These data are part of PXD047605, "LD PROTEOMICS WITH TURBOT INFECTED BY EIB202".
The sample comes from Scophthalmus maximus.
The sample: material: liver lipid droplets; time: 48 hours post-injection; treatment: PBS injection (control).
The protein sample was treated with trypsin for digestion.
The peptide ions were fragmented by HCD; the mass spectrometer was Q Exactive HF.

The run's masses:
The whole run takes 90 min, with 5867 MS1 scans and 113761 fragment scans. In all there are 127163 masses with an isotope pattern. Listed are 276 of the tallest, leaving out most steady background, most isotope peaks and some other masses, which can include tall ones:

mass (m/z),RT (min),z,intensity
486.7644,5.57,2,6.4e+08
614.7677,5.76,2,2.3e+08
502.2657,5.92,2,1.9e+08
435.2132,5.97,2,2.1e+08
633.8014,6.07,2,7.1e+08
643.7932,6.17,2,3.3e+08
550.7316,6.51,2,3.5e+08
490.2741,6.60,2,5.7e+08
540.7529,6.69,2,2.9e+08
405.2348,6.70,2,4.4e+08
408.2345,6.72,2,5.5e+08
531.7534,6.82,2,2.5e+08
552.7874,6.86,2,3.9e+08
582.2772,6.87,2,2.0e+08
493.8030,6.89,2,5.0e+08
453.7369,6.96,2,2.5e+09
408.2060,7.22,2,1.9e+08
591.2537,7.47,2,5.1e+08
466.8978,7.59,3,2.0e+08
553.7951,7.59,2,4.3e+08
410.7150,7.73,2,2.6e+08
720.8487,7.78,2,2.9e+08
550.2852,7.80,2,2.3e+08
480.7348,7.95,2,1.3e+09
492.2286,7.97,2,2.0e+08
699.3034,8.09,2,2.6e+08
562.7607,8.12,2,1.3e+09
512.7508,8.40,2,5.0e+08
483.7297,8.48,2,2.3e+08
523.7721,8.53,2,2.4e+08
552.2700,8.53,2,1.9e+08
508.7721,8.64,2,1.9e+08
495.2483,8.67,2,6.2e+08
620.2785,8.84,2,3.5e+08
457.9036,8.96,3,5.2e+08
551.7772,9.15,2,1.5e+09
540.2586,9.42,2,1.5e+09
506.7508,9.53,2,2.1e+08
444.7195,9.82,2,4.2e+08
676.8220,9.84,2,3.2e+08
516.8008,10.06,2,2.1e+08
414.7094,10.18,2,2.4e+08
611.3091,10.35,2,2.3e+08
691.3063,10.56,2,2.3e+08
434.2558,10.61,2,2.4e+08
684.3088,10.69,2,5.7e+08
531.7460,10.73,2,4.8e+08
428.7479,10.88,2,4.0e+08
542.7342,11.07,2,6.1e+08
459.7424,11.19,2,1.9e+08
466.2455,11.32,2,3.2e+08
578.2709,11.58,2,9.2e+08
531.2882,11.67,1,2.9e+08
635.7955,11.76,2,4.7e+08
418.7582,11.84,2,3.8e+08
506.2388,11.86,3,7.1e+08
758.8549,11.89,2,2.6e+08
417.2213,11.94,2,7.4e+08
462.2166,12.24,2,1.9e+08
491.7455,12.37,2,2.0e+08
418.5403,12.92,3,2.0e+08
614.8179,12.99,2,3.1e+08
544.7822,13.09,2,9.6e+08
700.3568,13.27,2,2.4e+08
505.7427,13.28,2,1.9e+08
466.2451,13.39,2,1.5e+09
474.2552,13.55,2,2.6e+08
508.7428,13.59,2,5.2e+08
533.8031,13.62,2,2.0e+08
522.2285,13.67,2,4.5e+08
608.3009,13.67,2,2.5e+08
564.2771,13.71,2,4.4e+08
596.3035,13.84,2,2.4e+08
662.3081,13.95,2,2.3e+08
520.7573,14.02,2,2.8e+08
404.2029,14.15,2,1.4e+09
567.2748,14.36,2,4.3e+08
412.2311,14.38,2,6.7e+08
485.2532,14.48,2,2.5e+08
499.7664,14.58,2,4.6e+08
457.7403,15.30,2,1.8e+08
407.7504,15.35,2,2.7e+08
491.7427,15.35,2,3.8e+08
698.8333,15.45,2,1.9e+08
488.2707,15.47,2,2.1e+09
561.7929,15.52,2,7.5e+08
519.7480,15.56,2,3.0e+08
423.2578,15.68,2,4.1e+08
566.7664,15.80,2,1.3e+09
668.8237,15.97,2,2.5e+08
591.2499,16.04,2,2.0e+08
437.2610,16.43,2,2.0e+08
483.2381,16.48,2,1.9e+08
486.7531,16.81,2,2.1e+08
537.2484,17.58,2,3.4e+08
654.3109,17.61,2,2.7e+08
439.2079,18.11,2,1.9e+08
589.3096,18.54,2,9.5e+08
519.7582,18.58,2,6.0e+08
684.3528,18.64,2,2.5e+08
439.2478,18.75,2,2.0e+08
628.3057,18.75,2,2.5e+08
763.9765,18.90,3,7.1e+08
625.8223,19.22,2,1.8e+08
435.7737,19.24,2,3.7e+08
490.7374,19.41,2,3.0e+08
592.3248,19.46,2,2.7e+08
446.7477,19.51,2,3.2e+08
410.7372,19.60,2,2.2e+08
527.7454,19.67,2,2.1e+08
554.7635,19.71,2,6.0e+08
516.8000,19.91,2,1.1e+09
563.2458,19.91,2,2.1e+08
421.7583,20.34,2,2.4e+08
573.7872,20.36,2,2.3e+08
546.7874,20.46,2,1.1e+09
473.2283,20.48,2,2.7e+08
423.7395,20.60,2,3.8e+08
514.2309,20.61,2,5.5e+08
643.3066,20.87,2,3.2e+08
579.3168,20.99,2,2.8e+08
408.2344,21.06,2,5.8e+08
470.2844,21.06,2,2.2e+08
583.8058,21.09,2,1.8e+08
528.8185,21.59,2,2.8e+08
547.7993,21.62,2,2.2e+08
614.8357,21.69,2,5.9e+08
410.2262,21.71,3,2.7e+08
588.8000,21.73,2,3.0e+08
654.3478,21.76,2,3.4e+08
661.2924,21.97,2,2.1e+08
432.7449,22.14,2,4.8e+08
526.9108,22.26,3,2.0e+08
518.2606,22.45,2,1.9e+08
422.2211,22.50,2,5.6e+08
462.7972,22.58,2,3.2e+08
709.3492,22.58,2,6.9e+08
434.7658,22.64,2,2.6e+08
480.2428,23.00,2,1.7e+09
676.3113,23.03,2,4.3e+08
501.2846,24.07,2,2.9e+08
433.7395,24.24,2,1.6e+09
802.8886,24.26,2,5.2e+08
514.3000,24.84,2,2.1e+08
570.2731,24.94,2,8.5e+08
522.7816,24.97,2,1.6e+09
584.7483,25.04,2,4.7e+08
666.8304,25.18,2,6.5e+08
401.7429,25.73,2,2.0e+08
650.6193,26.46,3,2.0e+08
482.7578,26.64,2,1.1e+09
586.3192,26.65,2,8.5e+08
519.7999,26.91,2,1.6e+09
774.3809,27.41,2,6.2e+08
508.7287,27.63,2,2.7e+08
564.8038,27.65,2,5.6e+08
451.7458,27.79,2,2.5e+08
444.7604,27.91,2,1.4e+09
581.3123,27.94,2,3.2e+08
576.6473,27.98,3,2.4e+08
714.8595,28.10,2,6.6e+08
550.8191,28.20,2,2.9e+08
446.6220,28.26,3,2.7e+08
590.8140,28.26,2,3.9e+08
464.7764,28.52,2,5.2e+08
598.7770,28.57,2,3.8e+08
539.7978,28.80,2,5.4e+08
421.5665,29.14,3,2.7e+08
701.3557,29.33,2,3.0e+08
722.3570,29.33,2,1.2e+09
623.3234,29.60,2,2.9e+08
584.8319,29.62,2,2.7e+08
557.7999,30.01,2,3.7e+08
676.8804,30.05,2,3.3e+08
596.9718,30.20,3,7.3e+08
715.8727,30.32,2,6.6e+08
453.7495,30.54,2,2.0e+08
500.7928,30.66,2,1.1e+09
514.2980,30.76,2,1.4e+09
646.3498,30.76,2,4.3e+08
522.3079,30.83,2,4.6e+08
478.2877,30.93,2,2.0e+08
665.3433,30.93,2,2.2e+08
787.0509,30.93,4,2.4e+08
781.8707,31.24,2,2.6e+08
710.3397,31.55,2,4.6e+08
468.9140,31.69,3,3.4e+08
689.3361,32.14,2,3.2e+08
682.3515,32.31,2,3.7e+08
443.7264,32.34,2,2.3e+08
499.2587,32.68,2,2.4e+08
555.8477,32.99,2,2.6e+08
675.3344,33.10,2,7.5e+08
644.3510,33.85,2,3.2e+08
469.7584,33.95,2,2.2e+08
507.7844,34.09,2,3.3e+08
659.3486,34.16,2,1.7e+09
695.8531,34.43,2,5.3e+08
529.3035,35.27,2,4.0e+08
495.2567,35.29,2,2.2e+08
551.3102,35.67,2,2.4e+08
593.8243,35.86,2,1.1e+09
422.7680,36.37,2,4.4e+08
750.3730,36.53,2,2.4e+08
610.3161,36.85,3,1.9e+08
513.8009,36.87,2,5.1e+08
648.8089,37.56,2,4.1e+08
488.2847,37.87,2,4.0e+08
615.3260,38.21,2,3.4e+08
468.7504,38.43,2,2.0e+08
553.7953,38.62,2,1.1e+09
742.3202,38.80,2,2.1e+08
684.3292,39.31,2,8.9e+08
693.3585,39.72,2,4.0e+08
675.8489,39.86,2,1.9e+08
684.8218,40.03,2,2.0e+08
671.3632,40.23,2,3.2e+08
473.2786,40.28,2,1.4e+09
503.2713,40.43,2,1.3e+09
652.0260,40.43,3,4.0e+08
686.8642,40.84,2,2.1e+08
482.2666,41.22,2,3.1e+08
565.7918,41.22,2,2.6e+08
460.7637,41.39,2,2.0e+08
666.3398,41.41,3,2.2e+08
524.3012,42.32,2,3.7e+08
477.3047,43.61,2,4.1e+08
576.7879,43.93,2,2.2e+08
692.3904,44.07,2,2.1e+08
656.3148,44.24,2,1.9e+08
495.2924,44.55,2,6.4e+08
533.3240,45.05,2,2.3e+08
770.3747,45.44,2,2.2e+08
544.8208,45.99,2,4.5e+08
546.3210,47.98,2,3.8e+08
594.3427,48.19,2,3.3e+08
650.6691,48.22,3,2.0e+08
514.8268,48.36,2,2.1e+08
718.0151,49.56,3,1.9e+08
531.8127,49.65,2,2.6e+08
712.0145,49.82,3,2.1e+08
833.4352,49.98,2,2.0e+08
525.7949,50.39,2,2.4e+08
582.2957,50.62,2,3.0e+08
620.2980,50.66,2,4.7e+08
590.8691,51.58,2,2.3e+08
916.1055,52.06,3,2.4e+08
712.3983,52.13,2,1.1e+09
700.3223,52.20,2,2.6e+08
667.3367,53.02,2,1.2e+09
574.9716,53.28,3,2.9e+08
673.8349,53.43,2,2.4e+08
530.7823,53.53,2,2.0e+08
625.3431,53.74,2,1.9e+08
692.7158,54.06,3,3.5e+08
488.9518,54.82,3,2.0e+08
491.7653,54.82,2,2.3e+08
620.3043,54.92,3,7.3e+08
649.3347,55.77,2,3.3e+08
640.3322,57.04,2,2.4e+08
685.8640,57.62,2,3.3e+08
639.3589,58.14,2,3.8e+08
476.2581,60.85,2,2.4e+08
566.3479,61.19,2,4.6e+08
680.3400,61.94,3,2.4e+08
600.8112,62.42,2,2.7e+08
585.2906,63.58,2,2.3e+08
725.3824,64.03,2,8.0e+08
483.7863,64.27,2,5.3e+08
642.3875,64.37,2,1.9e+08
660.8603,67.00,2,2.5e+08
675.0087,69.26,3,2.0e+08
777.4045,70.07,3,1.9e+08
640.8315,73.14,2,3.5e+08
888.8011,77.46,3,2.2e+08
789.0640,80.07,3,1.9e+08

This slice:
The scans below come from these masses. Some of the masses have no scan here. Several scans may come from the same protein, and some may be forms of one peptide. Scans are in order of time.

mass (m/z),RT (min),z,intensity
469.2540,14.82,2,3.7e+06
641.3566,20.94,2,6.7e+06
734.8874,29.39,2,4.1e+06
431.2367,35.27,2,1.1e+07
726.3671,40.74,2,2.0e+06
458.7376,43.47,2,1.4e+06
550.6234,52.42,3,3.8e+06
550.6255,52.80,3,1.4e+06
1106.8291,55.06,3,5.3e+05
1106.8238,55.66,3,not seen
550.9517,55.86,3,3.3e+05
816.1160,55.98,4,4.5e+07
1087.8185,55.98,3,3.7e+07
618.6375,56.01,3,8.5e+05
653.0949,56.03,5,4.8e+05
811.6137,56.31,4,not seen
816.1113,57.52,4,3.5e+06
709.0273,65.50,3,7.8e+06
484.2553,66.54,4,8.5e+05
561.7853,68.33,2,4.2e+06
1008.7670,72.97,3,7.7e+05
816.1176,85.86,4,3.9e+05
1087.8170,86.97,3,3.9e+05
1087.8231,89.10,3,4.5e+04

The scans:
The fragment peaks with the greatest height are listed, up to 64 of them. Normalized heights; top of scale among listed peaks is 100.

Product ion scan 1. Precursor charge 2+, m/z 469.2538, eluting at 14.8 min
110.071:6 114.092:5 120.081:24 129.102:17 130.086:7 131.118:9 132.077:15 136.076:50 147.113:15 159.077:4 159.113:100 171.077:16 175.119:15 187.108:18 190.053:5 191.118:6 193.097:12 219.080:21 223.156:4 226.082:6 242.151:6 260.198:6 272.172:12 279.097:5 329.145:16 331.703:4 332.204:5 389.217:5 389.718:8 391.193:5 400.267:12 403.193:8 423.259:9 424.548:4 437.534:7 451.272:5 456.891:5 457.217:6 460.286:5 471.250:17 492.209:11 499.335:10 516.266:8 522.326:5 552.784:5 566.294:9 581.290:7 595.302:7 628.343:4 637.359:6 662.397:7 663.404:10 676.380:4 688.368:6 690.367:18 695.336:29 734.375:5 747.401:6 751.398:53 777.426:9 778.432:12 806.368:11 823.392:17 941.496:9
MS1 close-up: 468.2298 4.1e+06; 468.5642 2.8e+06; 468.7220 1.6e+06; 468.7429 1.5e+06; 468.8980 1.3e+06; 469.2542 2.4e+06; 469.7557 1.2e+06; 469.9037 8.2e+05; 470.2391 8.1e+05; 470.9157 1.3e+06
Annotated peaks:
- 129.102: y1-H2O
- 130.086: y1-NH3
- 136.076: Imm-Y
- 147.113: y1
- 159.113: a2
- 187.108: b2
- 260.198: y2
- 329.145: int(VND)
- 423.259: y3
- 492.209: int(NDVY)
- 522.326: y4
- 637.359: y5
- 734.375: y6-NH3
- 751.398: y6
Hits: {"SVNDVYIK": "secure"}
From: Serpin peptidase inhibitor, clade D (heparin cofactor), member 1 (serpind1, A0A8D3ED59)
Another precursor seems to contribute: NQGYYDYVKPR (3+), giving y1 175.119, y2 272.172, y3 400.267, y4 499.335, y5 662.397, y6 777.426

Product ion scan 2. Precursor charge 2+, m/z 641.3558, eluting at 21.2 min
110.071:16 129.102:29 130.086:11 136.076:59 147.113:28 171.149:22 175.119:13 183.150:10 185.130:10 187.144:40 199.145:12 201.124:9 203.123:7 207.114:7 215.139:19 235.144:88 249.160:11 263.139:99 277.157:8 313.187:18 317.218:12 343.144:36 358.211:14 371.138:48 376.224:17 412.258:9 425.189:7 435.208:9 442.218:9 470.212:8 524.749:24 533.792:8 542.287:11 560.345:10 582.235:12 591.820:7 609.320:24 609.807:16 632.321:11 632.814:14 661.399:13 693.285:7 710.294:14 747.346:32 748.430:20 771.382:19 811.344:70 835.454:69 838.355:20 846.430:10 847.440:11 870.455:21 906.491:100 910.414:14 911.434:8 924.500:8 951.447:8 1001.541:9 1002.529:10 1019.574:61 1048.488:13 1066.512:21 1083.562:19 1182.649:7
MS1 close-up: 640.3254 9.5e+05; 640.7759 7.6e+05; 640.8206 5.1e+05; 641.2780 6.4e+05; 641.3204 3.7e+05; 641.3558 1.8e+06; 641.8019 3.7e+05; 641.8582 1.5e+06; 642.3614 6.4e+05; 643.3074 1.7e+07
Annotated peaks:
- 129.102: y1-H2O
- 130.086: y1-NH3
- 136.076: Imm-Y
- 147.113: y1
- 185.130: int(IA)
- 235.144: a2
- 249.160: int(YI-CO)
- 263.139: b2
- 277.157: int(YI)
- 317.218: y3
- 358.211: b3-H2O
- 376.224: b3
- 560.345: y6
- 591.820: y12++
- 661.399: y7
- 748.430: y8
- 835.454: y9
- 906.491: y10
- 1019.574: y11
- 1182.649: y12
Hits: {"VYIASSTGSVAVK": "secure"}
From: Soluble scavenger receptor cysteine-rich domain-containing protein SSC5D (SMAX5B_008157, A0A2U9CTD0)

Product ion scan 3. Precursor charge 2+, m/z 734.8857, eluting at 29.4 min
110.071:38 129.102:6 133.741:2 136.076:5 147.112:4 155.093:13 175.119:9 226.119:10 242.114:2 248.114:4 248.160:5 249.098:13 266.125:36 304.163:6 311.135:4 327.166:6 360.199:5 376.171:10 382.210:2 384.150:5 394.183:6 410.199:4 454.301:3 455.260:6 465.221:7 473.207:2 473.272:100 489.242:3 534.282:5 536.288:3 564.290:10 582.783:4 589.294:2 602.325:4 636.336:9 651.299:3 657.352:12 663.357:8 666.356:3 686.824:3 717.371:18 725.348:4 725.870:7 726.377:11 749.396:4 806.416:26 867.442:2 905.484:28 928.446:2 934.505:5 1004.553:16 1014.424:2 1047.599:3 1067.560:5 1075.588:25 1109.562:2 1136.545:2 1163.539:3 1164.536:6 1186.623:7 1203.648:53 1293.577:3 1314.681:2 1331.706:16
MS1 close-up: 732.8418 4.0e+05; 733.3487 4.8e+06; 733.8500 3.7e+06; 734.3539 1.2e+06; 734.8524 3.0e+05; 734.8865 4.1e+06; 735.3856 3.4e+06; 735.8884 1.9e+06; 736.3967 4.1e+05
Annotated peaks:
- 110.071: Imm-H
- 175.119: y1
- 248.114: b2-H2O
- 249.098: b2-NH3
- 266.125: b2
- 360.199: y3
- 376.171: b3-H2O
- 394.183: b3
- 465.221: b4
- 489.242: y4
- 564.290: b5
- 602.325: y5
- 657.352: y12-H2O++
- 663.357: b6
- 666.356: y12++
- 726.377: prec-NH3++
- 749.396: y6
- 806.416: y7
- 867.442: b8
- 905.484: y8
- 1004.553: y9
- 1075.588: y10
- 1186.623: y11-NH3
- 1203.648: y11
- 1314.681: y12-NH3
- 1331.706: y12
Hits: {"HQQAVVGFLEANR": "secure"}
From: Soluble scavenger receptor cysteine-rich domain-containing protein SSC5D (SMAX5B_008157, A0A2U9CTD0)

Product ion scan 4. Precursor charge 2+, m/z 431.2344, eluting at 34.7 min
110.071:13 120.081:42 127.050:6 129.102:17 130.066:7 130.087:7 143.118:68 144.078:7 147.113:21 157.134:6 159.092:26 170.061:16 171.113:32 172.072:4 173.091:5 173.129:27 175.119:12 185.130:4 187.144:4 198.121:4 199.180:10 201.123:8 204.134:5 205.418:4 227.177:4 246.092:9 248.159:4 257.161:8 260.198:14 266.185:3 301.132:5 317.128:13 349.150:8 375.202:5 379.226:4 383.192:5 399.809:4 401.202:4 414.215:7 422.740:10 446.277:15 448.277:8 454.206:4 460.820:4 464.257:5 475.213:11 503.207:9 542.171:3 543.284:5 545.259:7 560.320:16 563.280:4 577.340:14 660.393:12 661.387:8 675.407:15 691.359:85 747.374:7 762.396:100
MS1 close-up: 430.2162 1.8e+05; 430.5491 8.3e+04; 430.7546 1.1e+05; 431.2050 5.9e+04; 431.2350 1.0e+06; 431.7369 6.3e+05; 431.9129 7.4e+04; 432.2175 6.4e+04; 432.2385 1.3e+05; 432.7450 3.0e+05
Annotated peaks:
- 129.102: y1-H2O
- 130.087: y1-NH3
- 143.118: a2
- 147.113: y1
- 159.092: Imm-W
- 171.113: b2
- 246.092: int(MN)
- 260.198: y2
- 301.132: int(NW)
- 317.128: int(AMN)
- 414.215: int(NWL)
- 446.277: y3
- 503.207: int(AMNW)
- 545.259: int(MNWL)
- 560.320: y4
- 691.359: y5
- 762.396: y6
Hits: {"VAMNWLK": "secure"}
From: Serpin peptidase inhibitor, clade D (heparin cofactor), member 1 (serpind1, A0A8D3ED59)

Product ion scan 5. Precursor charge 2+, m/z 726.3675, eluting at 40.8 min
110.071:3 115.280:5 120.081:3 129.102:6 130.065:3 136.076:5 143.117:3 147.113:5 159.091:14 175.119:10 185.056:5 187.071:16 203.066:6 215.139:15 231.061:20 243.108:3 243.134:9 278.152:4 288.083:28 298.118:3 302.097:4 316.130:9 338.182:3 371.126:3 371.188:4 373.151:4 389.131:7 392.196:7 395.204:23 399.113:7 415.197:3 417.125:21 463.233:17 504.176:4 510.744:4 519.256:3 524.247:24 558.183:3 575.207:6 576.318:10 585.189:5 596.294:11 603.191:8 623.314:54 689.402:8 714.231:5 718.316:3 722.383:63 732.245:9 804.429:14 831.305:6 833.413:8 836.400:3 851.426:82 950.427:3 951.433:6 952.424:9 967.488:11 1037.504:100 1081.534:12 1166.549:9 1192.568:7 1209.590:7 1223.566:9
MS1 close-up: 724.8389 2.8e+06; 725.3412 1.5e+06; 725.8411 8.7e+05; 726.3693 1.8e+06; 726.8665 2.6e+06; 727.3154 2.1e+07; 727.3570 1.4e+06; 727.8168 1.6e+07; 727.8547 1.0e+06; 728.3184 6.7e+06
Annotated peaks:
- 129.102: y1-H2O
- 136.076: Imm-Y
- 147.113: y1
- 215.139: a2
- 243.134: b2
- 278.152: y2
- 371.188: b3
- 392.196: y3
- 463.233: y4
- 576.318: y5
- 596.294: y10-H2O++
- 689.402: y6
- 804.429: y7
- 967.488: y8
- 1081.534: y9
- 1192.568: y10-NH3
- 1209.590: y10
Hits: {"LEQNYDLIANMK": "secure"}
From: Serpin peptidase inhibitor, clade D (heparin cofactor), member 1 (serpind1, A0A8D3ED59)

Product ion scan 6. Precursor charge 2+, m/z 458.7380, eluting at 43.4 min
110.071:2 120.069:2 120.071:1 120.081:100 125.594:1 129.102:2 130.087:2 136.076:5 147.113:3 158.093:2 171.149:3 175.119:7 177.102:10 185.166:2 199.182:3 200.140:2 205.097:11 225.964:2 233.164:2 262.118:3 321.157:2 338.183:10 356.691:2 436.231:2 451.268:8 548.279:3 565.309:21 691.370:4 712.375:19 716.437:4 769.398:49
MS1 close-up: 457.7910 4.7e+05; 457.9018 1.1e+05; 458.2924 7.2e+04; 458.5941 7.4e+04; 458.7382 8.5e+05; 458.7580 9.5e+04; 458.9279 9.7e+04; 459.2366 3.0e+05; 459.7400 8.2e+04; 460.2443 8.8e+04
Annotated peaks:
- 120.081: Imm-F
- 136.076: Imm-Y
- 158.093: y1-NH3
- 175.119: y1
- 177.102: a2
- 205.097: b2
- 262.118: int(FN)
- 321.157: y2-NH3
- 338.183: y2
- 356.691: y5++
- 451.268: y3
- 548.279: y4-NH3
- 565.309: y4
- 712.375: y5
- 769.398: y6
Hits: {"FGFNLYR": "secure"}
From: Serpin peptidase inhibitor, clade D (heparin cofactor), member 1 (serpind1, A0A8D3ED59)

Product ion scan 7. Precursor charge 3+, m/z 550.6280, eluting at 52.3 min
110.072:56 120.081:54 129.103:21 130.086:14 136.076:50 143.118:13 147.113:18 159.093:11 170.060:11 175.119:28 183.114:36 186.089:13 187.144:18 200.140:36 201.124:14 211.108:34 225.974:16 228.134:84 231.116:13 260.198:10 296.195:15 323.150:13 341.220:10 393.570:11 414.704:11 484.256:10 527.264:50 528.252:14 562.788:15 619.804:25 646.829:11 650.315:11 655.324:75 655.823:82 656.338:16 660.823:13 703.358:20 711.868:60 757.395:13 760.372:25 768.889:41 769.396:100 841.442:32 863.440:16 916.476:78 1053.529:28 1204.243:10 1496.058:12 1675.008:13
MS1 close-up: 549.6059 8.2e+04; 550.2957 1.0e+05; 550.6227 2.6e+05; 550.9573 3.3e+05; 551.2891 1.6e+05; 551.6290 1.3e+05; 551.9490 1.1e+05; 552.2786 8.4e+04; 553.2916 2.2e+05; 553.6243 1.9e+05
Annotated peaks:
- 110.072: Imm-H
- 120.081: Imm-F
- 136.076: Imm-Y
- 175.119: y1
- 186.089: int(AN)
- 200.140: a2
- 211.108: b2-NH3
- 228.134: b2
- 341.220: b3
- 527.264: y8++
- 562.788: y9++
- 619.804: y10++
- 655.324: y11++
- 655.823: y11++ 13C
- 703.358: y12-NH3++
- 711.868: y12++
- 760.372: y13-NH3++
- 768.889: y13++
- 769.396: y6
- 863.440: b8-H2O
- 916.476: y7
- 1053.529: y8
Hits: {"LNIANAHFGFNLYR": "probable"}
From: Serpin peptidase inhibitor, clade D (heparin cofactor), member 1 (serpind1, A0A8D3ED59)

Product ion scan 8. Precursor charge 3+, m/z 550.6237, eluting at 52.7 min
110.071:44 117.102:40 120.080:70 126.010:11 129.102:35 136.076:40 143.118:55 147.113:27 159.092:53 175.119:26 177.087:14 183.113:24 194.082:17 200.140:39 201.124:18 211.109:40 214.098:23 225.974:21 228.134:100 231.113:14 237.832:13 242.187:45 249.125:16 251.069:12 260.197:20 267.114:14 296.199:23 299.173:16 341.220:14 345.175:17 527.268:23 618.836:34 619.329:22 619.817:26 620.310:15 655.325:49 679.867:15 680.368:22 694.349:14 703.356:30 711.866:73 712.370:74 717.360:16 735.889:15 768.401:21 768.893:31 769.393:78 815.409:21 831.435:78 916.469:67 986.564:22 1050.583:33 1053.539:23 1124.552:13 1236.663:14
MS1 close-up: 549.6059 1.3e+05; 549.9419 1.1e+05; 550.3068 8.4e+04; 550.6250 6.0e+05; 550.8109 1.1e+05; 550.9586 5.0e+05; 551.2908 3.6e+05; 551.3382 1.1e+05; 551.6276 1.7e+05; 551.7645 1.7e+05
The same precursor as scan 7 and at about the same time. Shared peaks include that scan's y6, y7, y8, y8++, y10++, y11++, y12++ and y13++.
Annotated peaks:
- 110.071: Imm-H
- 120.080: Imm-F
- 136.076: Imm-Y
- 175.119: y1
- 200.140: a2
- 211.109: b2-NH3
- 228.134: b2
- 299.173: int(NIA)
- 341.220: b3
- 527.268: y8++
- 619.817: y10++
- 655.325: y11++
- 703.356: y12-NH3++
- 711.866: y12++
- 712.370: y5
- 717.360: b7-NH3
- 768.893: y13++
- 769.393: y6
- 916.469: y7
- 1053.539: y8
- 1124.552: y9
Hits: {"LNIANAHFGFNLYR": "secure"}
From: Serpin peptidase inhibitor, clade D (heparin cofactor), member 1 (serpind1, A0A8D3ED59)

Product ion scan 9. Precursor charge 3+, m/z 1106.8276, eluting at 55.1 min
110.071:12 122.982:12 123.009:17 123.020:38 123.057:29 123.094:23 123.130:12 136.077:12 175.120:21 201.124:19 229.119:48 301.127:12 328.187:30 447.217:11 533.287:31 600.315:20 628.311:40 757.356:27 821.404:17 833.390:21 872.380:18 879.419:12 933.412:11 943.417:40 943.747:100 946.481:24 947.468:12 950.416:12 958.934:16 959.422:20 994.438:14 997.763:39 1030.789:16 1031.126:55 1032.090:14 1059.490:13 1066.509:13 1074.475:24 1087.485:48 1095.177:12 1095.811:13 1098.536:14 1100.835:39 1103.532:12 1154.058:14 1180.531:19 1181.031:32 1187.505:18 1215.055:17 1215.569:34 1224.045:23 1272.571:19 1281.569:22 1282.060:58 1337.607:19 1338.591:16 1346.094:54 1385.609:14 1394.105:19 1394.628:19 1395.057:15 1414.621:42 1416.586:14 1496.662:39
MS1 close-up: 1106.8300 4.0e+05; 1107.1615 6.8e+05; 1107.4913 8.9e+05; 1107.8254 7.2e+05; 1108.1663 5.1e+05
Annotated peaks:
- 110.071: Imm-H
- 136.077: Imm-Y
- 175.120: y1
- 201.124: a2
- 229.119: b2
- 328.187: b3
- 533.287: y4
- 600.315: a5
- 628.311: b5
- 757.356: b6
- 821.404: y13++
- 833.390: y7
- 872.380: b7
- 946.481: y8
- 950.416: y15-NH3++
- 958.934: y15++
- 959.422: b8
- 997.763: y24+++
- 1030.789: y25+++
- 1031.126: y25+++ 13C
- 1087.485: y18++
- 1100.835: prec-H2O+++
- 1180.531: y19++
- 1181.031: y19++ 13C
- 1215.055: y20-H2O++
- 1224.045: y20++
- 1272.571: y21-H2O++
- 1281.569: y21++
- 1346.094: y22++
- 1414.621: y23++
Hits: {"VEVYHEDSWGTVC(cam)DDH(cam)WSIINADVVC(cam)R": "uncertain", "VEVYHEDSWGTVC(cam)DD(cam)HWSIINADVVC(cam)R": "outside chance"}
Localization is not certain.
From: Soluble scavenger receptor cysteine-rich domain-containing protein SSC5D (SMAX5B_008157, A0A2U9CTD0), if the peptide is right

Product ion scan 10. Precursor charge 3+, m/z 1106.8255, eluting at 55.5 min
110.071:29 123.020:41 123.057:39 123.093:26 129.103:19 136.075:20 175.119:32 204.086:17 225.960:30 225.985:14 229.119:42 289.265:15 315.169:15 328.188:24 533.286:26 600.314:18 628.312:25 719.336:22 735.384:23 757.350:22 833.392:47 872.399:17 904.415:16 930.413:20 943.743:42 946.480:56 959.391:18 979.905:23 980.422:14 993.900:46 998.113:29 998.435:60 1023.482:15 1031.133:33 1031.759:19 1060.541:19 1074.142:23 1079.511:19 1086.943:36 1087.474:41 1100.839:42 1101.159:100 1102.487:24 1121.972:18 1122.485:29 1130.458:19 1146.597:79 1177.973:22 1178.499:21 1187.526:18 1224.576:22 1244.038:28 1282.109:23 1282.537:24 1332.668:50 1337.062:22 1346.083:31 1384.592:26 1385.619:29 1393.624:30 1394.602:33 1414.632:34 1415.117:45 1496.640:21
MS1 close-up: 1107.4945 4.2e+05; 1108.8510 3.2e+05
Annotated peaks:
- 110.071: Imm-H
- 136.075: Imm-Y
- 175.119: y1
- 229.119: b2
- 328.188: b3
- 533.286: y4
- 600.314: a5
- 628.312: b5
- 757.350: b6
- 833.392: y7
- 946.480: y8
- 993.900: b16++
- 1086.943: b17++
- 1101.159: prec-NH3+++
- 1130.458: b18++
- 1146.597: y10
- 1332.668: y11
- 1337.062: y22-H2O++
- 1346.083: y22++
- 1414.632: y23++
Hits: {"VEVYHEDSWGTVC(cam)DDH(cam)WSIINADVVC(cam)R": "uncertain", "VEVYHED(cam)SWGTVC(cam)DDHWSIINADVVC(cam)R": "outside chance", "VEVYHEDSWGTVC(cam)D(cam)DHWSIINADVVC(cam)R": "outside chance", "VEVYHEDSWGTVC(cam)DD(cam)HWSIINADVVC(cam)R": "outside chance"}
Localization is not certain.
From: Soluble scavenger receptor cysteine-rich domain-containing protein SSC5D (SMAX5B_008157, A0A2U9CTD0), if the peptide is right

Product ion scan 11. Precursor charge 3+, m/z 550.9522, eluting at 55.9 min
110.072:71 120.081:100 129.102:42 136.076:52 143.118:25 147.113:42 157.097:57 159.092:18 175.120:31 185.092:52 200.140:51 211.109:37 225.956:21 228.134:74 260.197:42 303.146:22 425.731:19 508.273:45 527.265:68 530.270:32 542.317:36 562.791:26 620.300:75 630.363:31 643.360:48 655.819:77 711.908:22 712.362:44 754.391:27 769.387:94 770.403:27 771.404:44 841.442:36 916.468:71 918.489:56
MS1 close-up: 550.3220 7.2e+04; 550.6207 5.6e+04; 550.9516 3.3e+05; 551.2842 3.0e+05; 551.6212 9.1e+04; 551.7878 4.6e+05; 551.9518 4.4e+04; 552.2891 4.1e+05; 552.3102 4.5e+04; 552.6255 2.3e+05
Compared with scan 7, this peptide measures about 0.97 Da heavier. The peaks in common include that scan's b2, y1, y7, y8++ and y9++. Moved by the same mass, divided by the ion's charge: that scan's y10++ to 620.300, y11++ to 655.819, y12++ to 712.362.
Annotated peaks:
- 110.072: Imm-H
- 120.081: Imm-F
- 136.076: Imm-Y
- 175.120: y1
- 200.140: a2
- 211.109: b2-NH3
- 228.134: b2
- 527.265: y8++
- 562.791: y9++
- 620.300: y10++
- 655.819: y11++
- 712.362: y12++
- 916.468: y7
Hits: {"LNIAN(deam)AHFGFNLYR": "secure"}
From: Serpin peptidase inhibitor, clade D (heparin cofactor), member 1 (serpind1, A0A8D3ED59)

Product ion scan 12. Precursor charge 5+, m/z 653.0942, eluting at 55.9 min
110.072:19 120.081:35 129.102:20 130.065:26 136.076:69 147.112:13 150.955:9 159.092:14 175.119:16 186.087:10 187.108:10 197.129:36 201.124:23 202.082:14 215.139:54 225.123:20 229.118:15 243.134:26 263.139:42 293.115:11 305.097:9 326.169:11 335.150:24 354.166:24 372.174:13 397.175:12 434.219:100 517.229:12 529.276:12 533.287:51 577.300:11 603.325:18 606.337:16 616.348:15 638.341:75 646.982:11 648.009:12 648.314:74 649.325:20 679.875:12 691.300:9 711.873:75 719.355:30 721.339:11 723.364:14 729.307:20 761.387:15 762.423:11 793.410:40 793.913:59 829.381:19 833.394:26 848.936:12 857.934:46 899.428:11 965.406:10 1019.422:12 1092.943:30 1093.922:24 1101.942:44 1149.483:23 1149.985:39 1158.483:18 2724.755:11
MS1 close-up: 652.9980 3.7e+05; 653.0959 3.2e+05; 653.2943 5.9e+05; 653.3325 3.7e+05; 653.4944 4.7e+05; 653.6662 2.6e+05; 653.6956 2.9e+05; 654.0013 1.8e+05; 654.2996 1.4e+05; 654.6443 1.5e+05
Annotated peaks:
- 110.072: Imm-H
- 136.076: Imm-Y
- 159.092: Imm-W
- 175.119: y1
- 201.124: a2
- 229.118: b2
- 335.150: y2
- 434.219: y3
- 533.287: y4
- 648.314: y5
- 719.355: y6
- 833.394: y7
- 1092.943: b18-H2O++
- 1101.942: b18++
- 1149.483: b19-H2O++
- 1149.985: b19-H2O++ 13C
- 1158.483: b19++
Hits: {"VEVYHEDSWGTVC(cam)DDHWSIINADVVC(cam)R": "probable"}
From: Soluble scavenger receptor cysteine-rich domain-containing protein SSC5D (SMAX5B_008157, A0A2U9CTD0)

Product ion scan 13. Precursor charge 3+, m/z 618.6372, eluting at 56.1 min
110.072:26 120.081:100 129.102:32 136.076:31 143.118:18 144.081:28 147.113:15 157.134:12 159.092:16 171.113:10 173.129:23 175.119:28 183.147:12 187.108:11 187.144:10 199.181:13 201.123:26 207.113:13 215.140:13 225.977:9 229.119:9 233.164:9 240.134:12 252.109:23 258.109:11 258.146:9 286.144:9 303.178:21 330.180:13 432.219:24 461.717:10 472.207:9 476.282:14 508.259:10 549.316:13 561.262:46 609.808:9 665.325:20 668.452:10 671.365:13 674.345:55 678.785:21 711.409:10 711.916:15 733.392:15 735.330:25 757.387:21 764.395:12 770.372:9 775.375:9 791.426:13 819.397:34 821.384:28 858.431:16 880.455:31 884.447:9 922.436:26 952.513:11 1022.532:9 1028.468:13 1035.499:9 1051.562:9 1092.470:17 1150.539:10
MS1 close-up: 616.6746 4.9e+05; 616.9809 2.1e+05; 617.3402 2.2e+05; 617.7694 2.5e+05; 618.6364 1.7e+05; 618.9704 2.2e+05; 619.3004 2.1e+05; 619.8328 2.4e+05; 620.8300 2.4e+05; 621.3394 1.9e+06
Annotated peaks:
- 120.081: Imm-F
- 173.129: a2
- 175.119: y1
- 201.123: b2
- 303.178: y2
- 330.180: b3-H2O
- 432.219: y3
- 461.717: y7++
- 472.207: int(QEVD)
- 561.262: y4
- 674.345: y5
- 757.387: y6-CH4SO
- 819.397: b7
- 821.384: y6
- 858.431: y7-CH4SO
- 922.436: y7
- 1035.499: y8
- 1150.539: y9
Hits: {"ISFQEVDITM(ox)LEEQR": "secure"}
From: Soluble scavenger receptor cysteine-rich domain-containing protein SSC5D (SMAX5B_008157, A0A2U9CTD0)

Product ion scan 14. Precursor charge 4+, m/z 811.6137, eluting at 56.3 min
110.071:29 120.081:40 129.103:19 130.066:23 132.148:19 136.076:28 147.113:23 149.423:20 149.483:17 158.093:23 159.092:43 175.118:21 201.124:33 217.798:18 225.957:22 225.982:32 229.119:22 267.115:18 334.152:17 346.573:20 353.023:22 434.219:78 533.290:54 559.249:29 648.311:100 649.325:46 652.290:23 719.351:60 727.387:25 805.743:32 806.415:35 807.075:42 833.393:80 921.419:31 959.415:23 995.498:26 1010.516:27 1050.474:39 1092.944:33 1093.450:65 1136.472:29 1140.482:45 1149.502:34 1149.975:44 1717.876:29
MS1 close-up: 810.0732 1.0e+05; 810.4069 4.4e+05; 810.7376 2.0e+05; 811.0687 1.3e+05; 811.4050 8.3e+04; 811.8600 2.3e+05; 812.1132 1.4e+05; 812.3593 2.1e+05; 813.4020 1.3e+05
Annotated peaks:
- 110.071: Imm-H
- 136.076: Imm-Y
- 158.093: y1-NH3
- 159.092: Imm-W
- 175.118: y1
- 201.124: a2
- 229.119: b2
- 434.219: y3
- 533.290: y4
- 648.311: y5
- 649.325: y11-NH3++
- 652.290: b11++
- 719.351: y6
- 833.393: y7
- 921.419: y15++
- 959.415: b8
- 1092.944: b18++
- 1093.450: b18++ 13C
- 1140.482: b19-H2O++
- 1149.502: b19++
Hits: {"VEVYHEDSWGTVC(cam)DDHWS(-h2o)IINADVVC(cam)R": "outside chance", "VEVYHEDSWGTVC(cam)D(-h2o)DHWSIINADVVC(cam)R": "outside chance", "VEVYHEDSWGTVC(cam)DD(-h2o)HWSIINADVVC(cam)R": "outside chance"}
Localization is not certain.
From: Soluble scavenger receptor cysteine-rich domain-containing protein SSC5D (SMAX5B_008157, A0A2U9CTD0), if the peptide is right

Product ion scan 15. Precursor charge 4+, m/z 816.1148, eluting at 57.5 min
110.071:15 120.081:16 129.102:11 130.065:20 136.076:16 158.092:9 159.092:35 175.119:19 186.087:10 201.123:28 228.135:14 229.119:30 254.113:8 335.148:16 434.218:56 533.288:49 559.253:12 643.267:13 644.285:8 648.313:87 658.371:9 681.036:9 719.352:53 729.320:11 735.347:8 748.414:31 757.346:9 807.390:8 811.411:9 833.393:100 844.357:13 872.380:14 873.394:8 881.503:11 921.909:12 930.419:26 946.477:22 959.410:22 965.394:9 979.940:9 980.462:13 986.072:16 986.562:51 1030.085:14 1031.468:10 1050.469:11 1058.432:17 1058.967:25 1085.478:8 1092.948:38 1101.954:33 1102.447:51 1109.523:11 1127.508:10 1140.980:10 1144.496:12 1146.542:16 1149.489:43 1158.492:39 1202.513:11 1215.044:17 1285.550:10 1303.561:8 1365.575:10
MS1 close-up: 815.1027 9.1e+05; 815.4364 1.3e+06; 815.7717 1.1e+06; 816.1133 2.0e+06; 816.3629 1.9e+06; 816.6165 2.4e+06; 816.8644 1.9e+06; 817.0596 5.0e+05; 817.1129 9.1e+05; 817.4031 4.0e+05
The same neutral mass as scan 12, at another charge, but 2 min later. The peaks in common include scan 12's b19++, y1, y2, y3, y4, y5, y6 and y7.
Annotated peaks:
- 110.071: Imm-H
- 136.076: Imm-Y
- 158.092: y1-NH3
- 159.092: Imm-W
- 175.119: y1
- 186.087: int(NA)
- 201.123: a2
- 228.135: int(IN)
- 229.119: b2
- 335.148: y2
- 434.218: y3
- 533.288: y4
- 648.313: y5
- 719.352: y6
- 757.346: b6
- 833.393: y7
- 872.380: b7
- 921.909: y15-NH3++
- 930.419: y15++
- 946.477: y8
- 959.410: b8
- 965.394: b16++
- 979.940: y16++
- 1050.469: y18-NH3++
- 1058.432: b17++
- 1058.967: y18++
- 1092.948: b18-H2O++
- 1101.954: b18++
- 1102.447: b18++ 13C
- 1149.489: b19-H2O++
- 1158.492: b19++
- 1202.513: b10
- 1215.044: b20++
- 1285.550: b11-H2O
- 1303.561: b11
Hits: {"VEVYHEDSWGTVC(cam)DDHWSIINADVVC(cam)R": "secure"}
From: Soluble scavenger receptor cysteine-rich domain-containing protein SSC5D (SMAX5B_008157, A0A2U9CTD0)

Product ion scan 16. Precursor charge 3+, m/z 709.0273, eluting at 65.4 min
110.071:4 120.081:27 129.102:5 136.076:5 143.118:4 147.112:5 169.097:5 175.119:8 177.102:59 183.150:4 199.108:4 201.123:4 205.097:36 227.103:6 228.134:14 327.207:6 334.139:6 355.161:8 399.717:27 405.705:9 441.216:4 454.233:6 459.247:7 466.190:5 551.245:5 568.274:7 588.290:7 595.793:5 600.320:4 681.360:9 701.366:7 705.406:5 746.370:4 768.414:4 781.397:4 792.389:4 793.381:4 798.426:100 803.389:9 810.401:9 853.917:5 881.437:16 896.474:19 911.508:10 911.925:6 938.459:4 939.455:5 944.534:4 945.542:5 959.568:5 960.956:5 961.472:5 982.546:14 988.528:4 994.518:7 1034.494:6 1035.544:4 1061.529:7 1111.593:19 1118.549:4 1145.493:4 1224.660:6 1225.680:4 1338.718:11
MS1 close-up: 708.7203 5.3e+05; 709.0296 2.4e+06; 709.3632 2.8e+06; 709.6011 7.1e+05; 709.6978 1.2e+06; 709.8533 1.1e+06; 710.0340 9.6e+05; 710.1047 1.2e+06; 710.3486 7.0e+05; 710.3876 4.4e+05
Annotated peaks:
- 110.071: Imm-H
- 120.081: Imm-F
- 175.119: y1
- 177.102: a2
- 199.108: int(EP-CO)
- 205.097: b2
- 227.103: int(EP)
- 228.134: int(NI)
- 334.139: b3
- 355.161: int(PEGA)
- 399.717: y6++
- 454.233: int(PEGAV)
- 459.247: y3
- 568.274: int(PEGAVN)
- 588.290: y4
- 781.397: y6-NH3
- 798.426: y6
- 896.474: y16++
- 911.508: y7
- 982.546: y8
- 1111.593: y9
- 1338.718: y11
Hits: {"GFEPEGAVNIEAIPLEFHR": "secure"}
From: Serpin peptidase inhibitor, clade D (heparin cofactor), member 1 (serpind1, A0A8D3ED59)

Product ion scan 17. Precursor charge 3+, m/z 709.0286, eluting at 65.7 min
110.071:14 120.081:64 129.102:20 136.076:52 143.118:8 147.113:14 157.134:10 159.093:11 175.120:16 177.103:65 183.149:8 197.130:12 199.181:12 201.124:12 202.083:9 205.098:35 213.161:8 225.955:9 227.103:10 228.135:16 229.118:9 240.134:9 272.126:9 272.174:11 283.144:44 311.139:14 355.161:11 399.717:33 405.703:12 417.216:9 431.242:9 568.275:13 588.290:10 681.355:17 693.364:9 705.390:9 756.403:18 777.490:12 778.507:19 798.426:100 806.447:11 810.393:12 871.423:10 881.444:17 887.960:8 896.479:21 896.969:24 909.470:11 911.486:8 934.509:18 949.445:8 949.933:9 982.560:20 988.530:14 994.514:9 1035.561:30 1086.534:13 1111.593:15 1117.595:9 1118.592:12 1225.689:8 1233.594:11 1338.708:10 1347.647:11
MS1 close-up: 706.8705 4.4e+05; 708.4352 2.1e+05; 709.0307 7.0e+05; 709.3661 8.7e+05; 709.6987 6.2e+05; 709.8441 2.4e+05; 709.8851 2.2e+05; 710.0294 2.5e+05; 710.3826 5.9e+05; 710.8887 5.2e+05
The same precursor as scan 16 and at about the same time. Recurring here: that scan's y1, y4, y6, y6++, y8, y9, y11 and y16++.
Annotated peaks:
- 110.071: Imm-H
- 120.081: Imm-F
- 175.120: y1
- 177.103: a2
- 205.098: b2
- 228.135: int(GAV)
- 355.161: int(PEGA)
- 399.717: y6++
- 568.275: int(PEGAVN)
- 588.290: y4
- 798.426: y6
- 887.960: y16-NH3++
- 896.479: y16++
- 982.560: y8
- 1111.593: y9
- 1338.708: y11
Hits: {"GFEPEGAVNIEAIPLEFHR": "probable"}
From: Serpin peptidase inhibitor, clade D (heparin cofactor), member 1 (serpind1, A0A8D3ED59)

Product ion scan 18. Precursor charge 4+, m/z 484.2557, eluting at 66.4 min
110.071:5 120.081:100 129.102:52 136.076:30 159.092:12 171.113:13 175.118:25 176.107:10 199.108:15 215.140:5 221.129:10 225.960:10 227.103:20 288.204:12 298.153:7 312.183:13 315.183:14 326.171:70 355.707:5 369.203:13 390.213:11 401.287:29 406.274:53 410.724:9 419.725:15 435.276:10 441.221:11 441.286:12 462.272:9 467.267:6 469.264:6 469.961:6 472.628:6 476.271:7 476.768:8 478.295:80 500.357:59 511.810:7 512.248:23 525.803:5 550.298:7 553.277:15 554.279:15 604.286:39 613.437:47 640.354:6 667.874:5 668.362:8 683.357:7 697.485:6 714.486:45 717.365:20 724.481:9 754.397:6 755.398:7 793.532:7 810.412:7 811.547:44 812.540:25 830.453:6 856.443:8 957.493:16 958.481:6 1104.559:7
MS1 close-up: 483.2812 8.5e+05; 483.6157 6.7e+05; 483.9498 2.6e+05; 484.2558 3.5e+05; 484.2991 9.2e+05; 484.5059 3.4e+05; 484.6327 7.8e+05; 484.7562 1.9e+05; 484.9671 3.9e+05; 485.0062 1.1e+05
Annotated peaks:
- 110.071: Imm-H
- 120.081: Imm-F
- 136.076: Imm-Y
- 175.118: y1
- 221.129: a2
- 312.183: y2
- 441.221: y3
- 604.286: y4
- 667.874: y10++
- 717.365: y5
- 830.453: y6
- 957.493: b8
- 1104.559: b9
Hits: {"FTVDHPFLFLIYEHR": "secure"}
From: Serpin peptidase inhibitor, clade D (heparin cofactor), member 1 (serpind1, A0A8D3ED59)

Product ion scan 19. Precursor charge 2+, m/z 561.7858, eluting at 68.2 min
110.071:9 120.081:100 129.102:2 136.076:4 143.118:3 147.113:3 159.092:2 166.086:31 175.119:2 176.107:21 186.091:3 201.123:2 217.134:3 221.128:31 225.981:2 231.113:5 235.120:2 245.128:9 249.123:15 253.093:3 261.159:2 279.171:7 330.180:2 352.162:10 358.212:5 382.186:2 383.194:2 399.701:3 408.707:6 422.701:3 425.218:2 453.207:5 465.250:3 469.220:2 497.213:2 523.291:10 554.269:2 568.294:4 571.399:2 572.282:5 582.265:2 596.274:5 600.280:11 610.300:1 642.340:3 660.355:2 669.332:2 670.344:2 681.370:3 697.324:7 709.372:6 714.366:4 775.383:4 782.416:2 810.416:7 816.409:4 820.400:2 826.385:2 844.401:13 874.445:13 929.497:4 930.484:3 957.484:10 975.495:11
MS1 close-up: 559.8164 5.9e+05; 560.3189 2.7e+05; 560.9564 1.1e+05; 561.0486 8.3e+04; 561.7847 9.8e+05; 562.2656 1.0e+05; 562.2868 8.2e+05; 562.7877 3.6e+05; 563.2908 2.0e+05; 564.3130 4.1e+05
Annotated peaks:
- 110.071: Imm-H
- 120.081: Imm-F
- 166.086: y1
- 201.123: int(TV)
- 217.134: int(PF-CO)
- 221.128: a2
- 231.113: b2-H2O
- 235.120: int(HP)
- 245.128: int(PF)
- 249.123: b2
- 253.093: int(DH)
- 261.159: y2-H2O
- 279.171: y2
- 330.180: b3-H2O
- 352.162: int(VDH)
- 358.212: int(PFL)
- 382.186: int(HPF)
- 422.701: b7++
- 453.207: int(TVDH)
- 497.213: int(DHPF)
- 523.291: y4
- 572.282: a5
- 582.265: b5-H2O
- 600.280: b5
- 660.355: y5
- 669.332: a6
- 697.324: b6
- 775.383: y6
- 816.409: a7
- 826.385: b7-H2O
- 844.401: b7
- 874.445: y7
- 957.484: b8
- 975.495: y8
Hits: {"FTVDHPFLF": "secure"}
From: Serpin peptidase inhibitor, clade D (heparin cofactor), member 1 (serpind1, A0A8D3ED59)

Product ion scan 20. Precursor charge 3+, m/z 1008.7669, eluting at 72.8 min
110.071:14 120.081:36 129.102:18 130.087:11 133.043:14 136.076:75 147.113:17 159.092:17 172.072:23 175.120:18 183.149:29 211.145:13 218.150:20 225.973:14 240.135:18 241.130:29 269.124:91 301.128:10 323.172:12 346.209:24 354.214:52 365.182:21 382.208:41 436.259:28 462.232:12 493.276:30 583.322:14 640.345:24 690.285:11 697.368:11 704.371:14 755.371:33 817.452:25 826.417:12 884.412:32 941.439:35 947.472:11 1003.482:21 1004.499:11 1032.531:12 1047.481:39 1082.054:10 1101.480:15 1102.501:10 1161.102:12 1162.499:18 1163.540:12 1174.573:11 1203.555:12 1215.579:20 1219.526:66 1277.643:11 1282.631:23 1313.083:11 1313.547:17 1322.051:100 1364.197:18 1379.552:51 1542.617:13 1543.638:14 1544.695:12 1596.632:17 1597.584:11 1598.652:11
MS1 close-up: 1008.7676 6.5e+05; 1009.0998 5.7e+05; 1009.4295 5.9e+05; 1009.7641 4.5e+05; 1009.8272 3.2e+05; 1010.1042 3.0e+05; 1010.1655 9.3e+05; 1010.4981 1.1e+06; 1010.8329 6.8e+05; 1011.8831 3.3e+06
Annotated peaks:
- 120.081: Imm-F
- 129.102: y1-H2O
- 130.087: y1-NH3
- 133.043: Imm-C(cam)
- 136.076: Imm-Y
- 147.113: y1
- 172.072: b2
- 183.149: int(PL-CO)
- 211.145: int(PL)
- 218.150: y2
- 241.130: a3
- 269.124: b3
- 323.172: int(PPQ)
- 346.209: y3
- 354.214: a4
- 365.182: b4-NH3
- 382.208: b4
- 462.232: b5-NH3
- 493.276: y4
- 583.322: int(PPQIF)
- 640.345: y5
- 690.285: y11++
- 697.368: int(PPQIFN)
- 704.371: b7
- 755.371: y6
- 817.452: b8
- 884.412: y7
- 1047.481: y8
- 1162.499: y9
- 1219.526: y10
- 1313.547: y21-NH3++
- 1322.051: y21++
- 1379.552: y11
- 1542.617: y12
Hits: {"GNPLPPQIFNEDC(cam)YC(cam)GDYEDFFQAK": "secure"}
From: Soluble scavenger receptor cysteine-rich domain-containing protein SSC5D (SMAX5B_008157, A0A2U9CTD0)

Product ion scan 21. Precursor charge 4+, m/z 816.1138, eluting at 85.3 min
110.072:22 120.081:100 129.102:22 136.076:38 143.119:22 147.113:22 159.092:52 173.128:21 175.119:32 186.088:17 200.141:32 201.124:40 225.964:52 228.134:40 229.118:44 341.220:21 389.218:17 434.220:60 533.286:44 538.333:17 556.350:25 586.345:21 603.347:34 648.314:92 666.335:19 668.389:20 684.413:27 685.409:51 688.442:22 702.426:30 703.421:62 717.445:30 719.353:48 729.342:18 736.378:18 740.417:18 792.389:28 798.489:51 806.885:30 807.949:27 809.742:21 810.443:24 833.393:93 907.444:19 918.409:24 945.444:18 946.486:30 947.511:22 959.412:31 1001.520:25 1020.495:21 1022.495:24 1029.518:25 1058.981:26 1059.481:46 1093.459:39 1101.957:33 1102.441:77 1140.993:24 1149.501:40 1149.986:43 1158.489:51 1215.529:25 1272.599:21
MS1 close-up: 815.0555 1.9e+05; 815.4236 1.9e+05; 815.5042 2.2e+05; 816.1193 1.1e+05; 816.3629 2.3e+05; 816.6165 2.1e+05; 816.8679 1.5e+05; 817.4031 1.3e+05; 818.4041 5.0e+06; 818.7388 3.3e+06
The same precursor as scan 15, but 28 min later. Recurring here: scan 15's y1, y3, y4, y5, y6, y7, y8 and y18++.
Annotated peaks:
- 110.072: Imm-H
- 136.076: Imm-Y
- 159.092: Imm-W
- 175.119: y1
- 201.124: a2
- 229.118: b2
- 341.220: int(IIN)
- 434.220: y3
- 533.286: y4
- 648.314: y5
- 719.353: y6
- 833.393: y7
- 946.486: y8
- 959.412: b8
- 1058.981: y18++
- 1059.481: y18++ 13C
- 1101.957: b18++
- 1158.489: b19++
Hits: {"VEVYHEDSWGTVC(cam)DDHWSIINADVVC(cam)R": "probable"}
From: Soluble scavenger receptor cysteine-rich domain-containing protein SSC5D (SMAX5B_008157, A0A2U9CTD0)

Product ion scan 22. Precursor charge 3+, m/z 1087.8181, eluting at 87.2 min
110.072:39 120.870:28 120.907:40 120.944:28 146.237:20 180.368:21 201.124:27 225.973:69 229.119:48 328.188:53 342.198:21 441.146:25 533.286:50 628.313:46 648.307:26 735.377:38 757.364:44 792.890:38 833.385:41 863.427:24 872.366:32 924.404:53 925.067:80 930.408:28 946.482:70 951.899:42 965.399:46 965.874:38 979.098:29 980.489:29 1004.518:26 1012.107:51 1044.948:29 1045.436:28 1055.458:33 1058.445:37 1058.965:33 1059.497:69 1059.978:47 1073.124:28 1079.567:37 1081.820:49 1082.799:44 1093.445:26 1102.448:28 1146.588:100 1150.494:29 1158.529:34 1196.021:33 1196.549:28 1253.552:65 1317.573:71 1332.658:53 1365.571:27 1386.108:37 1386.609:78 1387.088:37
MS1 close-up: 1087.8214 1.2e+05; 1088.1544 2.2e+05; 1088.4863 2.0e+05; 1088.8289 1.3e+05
The same neutral mass as scan 12, in a different charge state, but 31 min later. The peaks in common include that scan's b2, y4, y5 and y7.
Annotated peaks:
- 110.072: Imm-H
- 201.124: a2
- 229.119: b2
- 328.188: b3
- 533.286: y4
- 628.313: b5
- 648.307: y5
- 735.377: y12++
- 757.364: b6
- 792.890: y13++
- 833.385: y7
- 872.366: b7
- 930.408: y15++
- 946.482: y8
- 965.399: b16++
- 1058.445: b17++
- 1058.965: y18++
- 1081.820: prec-H2O+++
- 1146.588: y10
- 1317.573: y22++
- 1332.658: y11
- 1386.108: y23++
- 1386.609: y23++ 13C
Hits: {"VEVYHEDSWGTVC(cam)DDHWSIINADVVC(cam)R": "secure"}
From: Soluble scavenger receptor cysteine-rich domain-containing protein SSC5D (SMAX5B_008157, A0A2U9CTD0)

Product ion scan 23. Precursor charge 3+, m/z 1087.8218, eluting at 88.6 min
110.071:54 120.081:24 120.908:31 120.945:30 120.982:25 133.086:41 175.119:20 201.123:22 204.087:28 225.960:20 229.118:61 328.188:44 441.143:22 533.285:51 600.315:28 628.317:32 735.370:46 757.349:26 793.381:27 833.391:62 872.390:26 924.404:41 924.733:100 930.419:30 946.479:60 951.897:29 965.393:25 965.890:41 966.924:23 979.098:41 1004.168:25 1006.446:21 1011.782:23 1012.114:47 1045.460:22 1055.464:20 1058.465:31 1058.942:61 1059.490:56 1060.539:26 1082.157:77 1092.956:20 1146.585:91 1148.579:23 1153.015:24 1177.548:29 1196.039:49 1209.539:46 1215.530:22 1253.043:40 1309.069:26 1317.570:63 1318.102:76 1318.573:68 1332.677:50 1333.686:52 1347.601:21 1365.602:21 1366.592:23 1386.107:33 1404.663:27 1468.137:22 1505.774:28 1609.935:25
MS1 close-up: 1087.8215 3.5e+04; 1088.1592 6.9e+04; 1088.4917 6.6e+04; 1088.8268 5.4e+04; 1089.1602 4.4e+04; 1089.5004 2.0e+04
Same neutral mass as scan 12, in a different charge state, but 33 min later. Recurring here: that scan's b2, y1, y4 and y7.
Annotated peaks:
- 110.071: Imm-H
- 175.119: y1
- 201.123: a2
- 229.118: b2
- 328.188: b3
- 533.285: y4
- 600.315: a5
- 628.317: b5
- 735.370: y12++
- 757.349: b6
- 833.391: y7
- 872.390: b7
- 930.419: y15++
- 946.479: y8
- 965.393: b16++
- 965.890: b16++ 13C
- 1011.782: y25+++
- 1012.114: y25+++ 13C
- 1082.157: prec-NH3+++
- 1092.956: b18-H2O++
- 1146.585: y10
- 1253.043: y21++
- 1309.069: y22-NH3++
- 1317.570: y22++
- 1332.677: y11
- 1333.686: y11 13C
- 1386.107: y23++
Hits: {"VEVYHEDSWGTVC(cam)DDHWSIINADVVC(cam)R": "secure"}
From: Soluble scavenger receptor cysteine-rich domain-containing protein SSC5D (SMAX5B_008157, A0A2U9CTD0)

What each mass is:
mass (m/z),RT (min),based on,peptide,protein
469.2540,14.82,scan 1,SVNDVYIK,serpind1
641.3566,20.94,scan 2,VYIASSTGSVAVK,Soluble scavenger receptor cysteine-rich domain-containing protein SSC5D (A0A2U9CTD0)
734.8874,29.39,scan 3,HQQAVVGFLEANR,Soluble scavenger receptor cysteine-rich domain-containing protein SSC5D (A0A2U9CTD0)
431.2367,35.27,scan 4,VAMNWLK,serpind1
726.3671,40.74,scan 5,LEQNYDLIANMK,serpind1
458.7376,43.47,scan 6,FGFNLYR,serpind1
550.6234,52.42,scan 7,LNIANAHFGFNLYR,serpind1
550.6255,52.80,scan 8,LNIANAHFGFNLYR,serpind1
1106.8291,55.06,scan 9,VEVYHEDSWGTVC(cam)DDH(cam)WSIINADVVC(cam)R (uncertain),"Soluble scavenger receptor cysteine-rich domain-containing protein SSC5D (A0A2U9CTD0), if the peptide is right"
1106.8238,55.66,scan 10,VEVYHEDSWGTVC(cam)DDH(cam)WSIINADVVC(cam)R (only a guess),"Soluble scavenger receptor cysteine-rich domain-containing protein SSC5D (A0A2U9CTD0), if the peptide is right"
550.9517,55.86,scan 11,LNIAN(deam)AHFGFNLYR,serpind1
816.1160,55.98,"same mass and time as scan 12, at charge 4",VEVYHEDSWGTVC(cam)DDHWSIINADVVC(cam)R,Soluble scavenger receptor cysteine-rich domain-containing protein SSC5D (A0A2U9CTD0)
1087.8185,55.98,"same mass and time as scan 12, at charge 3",VEVYHEDSWGTVC(cam)DDHWSIINADVVC(cam)R,Soluble scavenger receptor cysteine-rich domain-containing protein SSC5D (A0A2U9CTD0)
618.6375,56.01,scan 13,ISFQEVDITM(ox)LEEQR,Soluble scavenger receptor cysteine-rich domain-containing protein SSC5D (A0A2U9CTD0)
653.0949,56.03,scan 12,VEVYHEDSWGTVC(cam)DDHWSIINADVVC(cam)R,Soluble scavenger receptor cysteine-rich domain-containing protein SSC5D (A0A2U9CTD0)
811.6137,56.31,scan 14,VEVYHEDSWGTVC(cam)DDHWS(-h2o)IINADVVC(cam)R (only a guess),"Soluble scavenger receptor cysteine-rich domain-containing protein SSC5D (A0A2U9CTD0), if the peptide is right"
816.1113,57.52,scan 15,VEVYHEDSWGTVC(cam)DDHWSIINADVVC(cam)R,Soluble scavenger receptor cysteine-rich domain-containing protein SSC5D (A0A2U9CTD0)
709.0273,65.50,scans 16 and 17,GFEPEGAVNIEAIPLEFHR,serpind1
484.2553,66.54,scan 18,FTVDHPFLFLIYEHR,serpind1
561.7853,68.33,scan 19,FTVDHPFLF,serpind1
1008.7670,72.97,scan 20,GNPLPPQIFNEDC(cam)YC(cam)GDYEDFFQAK,Soluble scavenger receptor cysteine-rich domain-containing protein SSC5D (A0A2U9CTD0)
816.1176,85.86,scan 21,VEVYHEDSWGTVC(cam)DDHWSIINADVVC(cam)R,Soluble scavenger receptor cysteine-rich domain-containing protein SSC5D (A0A2U9CTD0)
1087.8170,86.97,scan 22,VEVYHEDSWGTVC(cam)DDHWSIINADVVC(cam)R,Soluble scavenger receptor cysteine-rich domain-containing protein SSC5D (A0A2U9CTD0)
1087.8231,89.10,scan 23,VEVYHEDSWGTVC(cam)DDHWSIINADVVC(cam)R,Soluble scavenger receptor cysteine-rich domain-containing protein SSC5D (A0A2U9CTD0)

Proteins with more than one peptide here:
- Scans 1, 4, 5, 6, 7, 8, 11, 16, 17, 18 and 19: 8 peptides of Serpin peptidase inhibitor, clade D (heparin cofactor), member 1 (serpind1, A0A8D3ED59). These scans cover residues 47-65, 142-155, 236-243, 415-426, 448-454 and 485-499 of its 515 residues.
- Scans 2, 3, 12, 13, 15, 20, 21, 22 and 23: 5 peptides of Soluble scavenger receptor cysteine-rich domain-containing protein SSC5D (SMAX5B_008157, A0A2U9CTD0). These scans cover residues 5-17, 19-46, 62-86 and 269-295 of its 1497 residues. Scans 9, 10 and 14 may belong here too.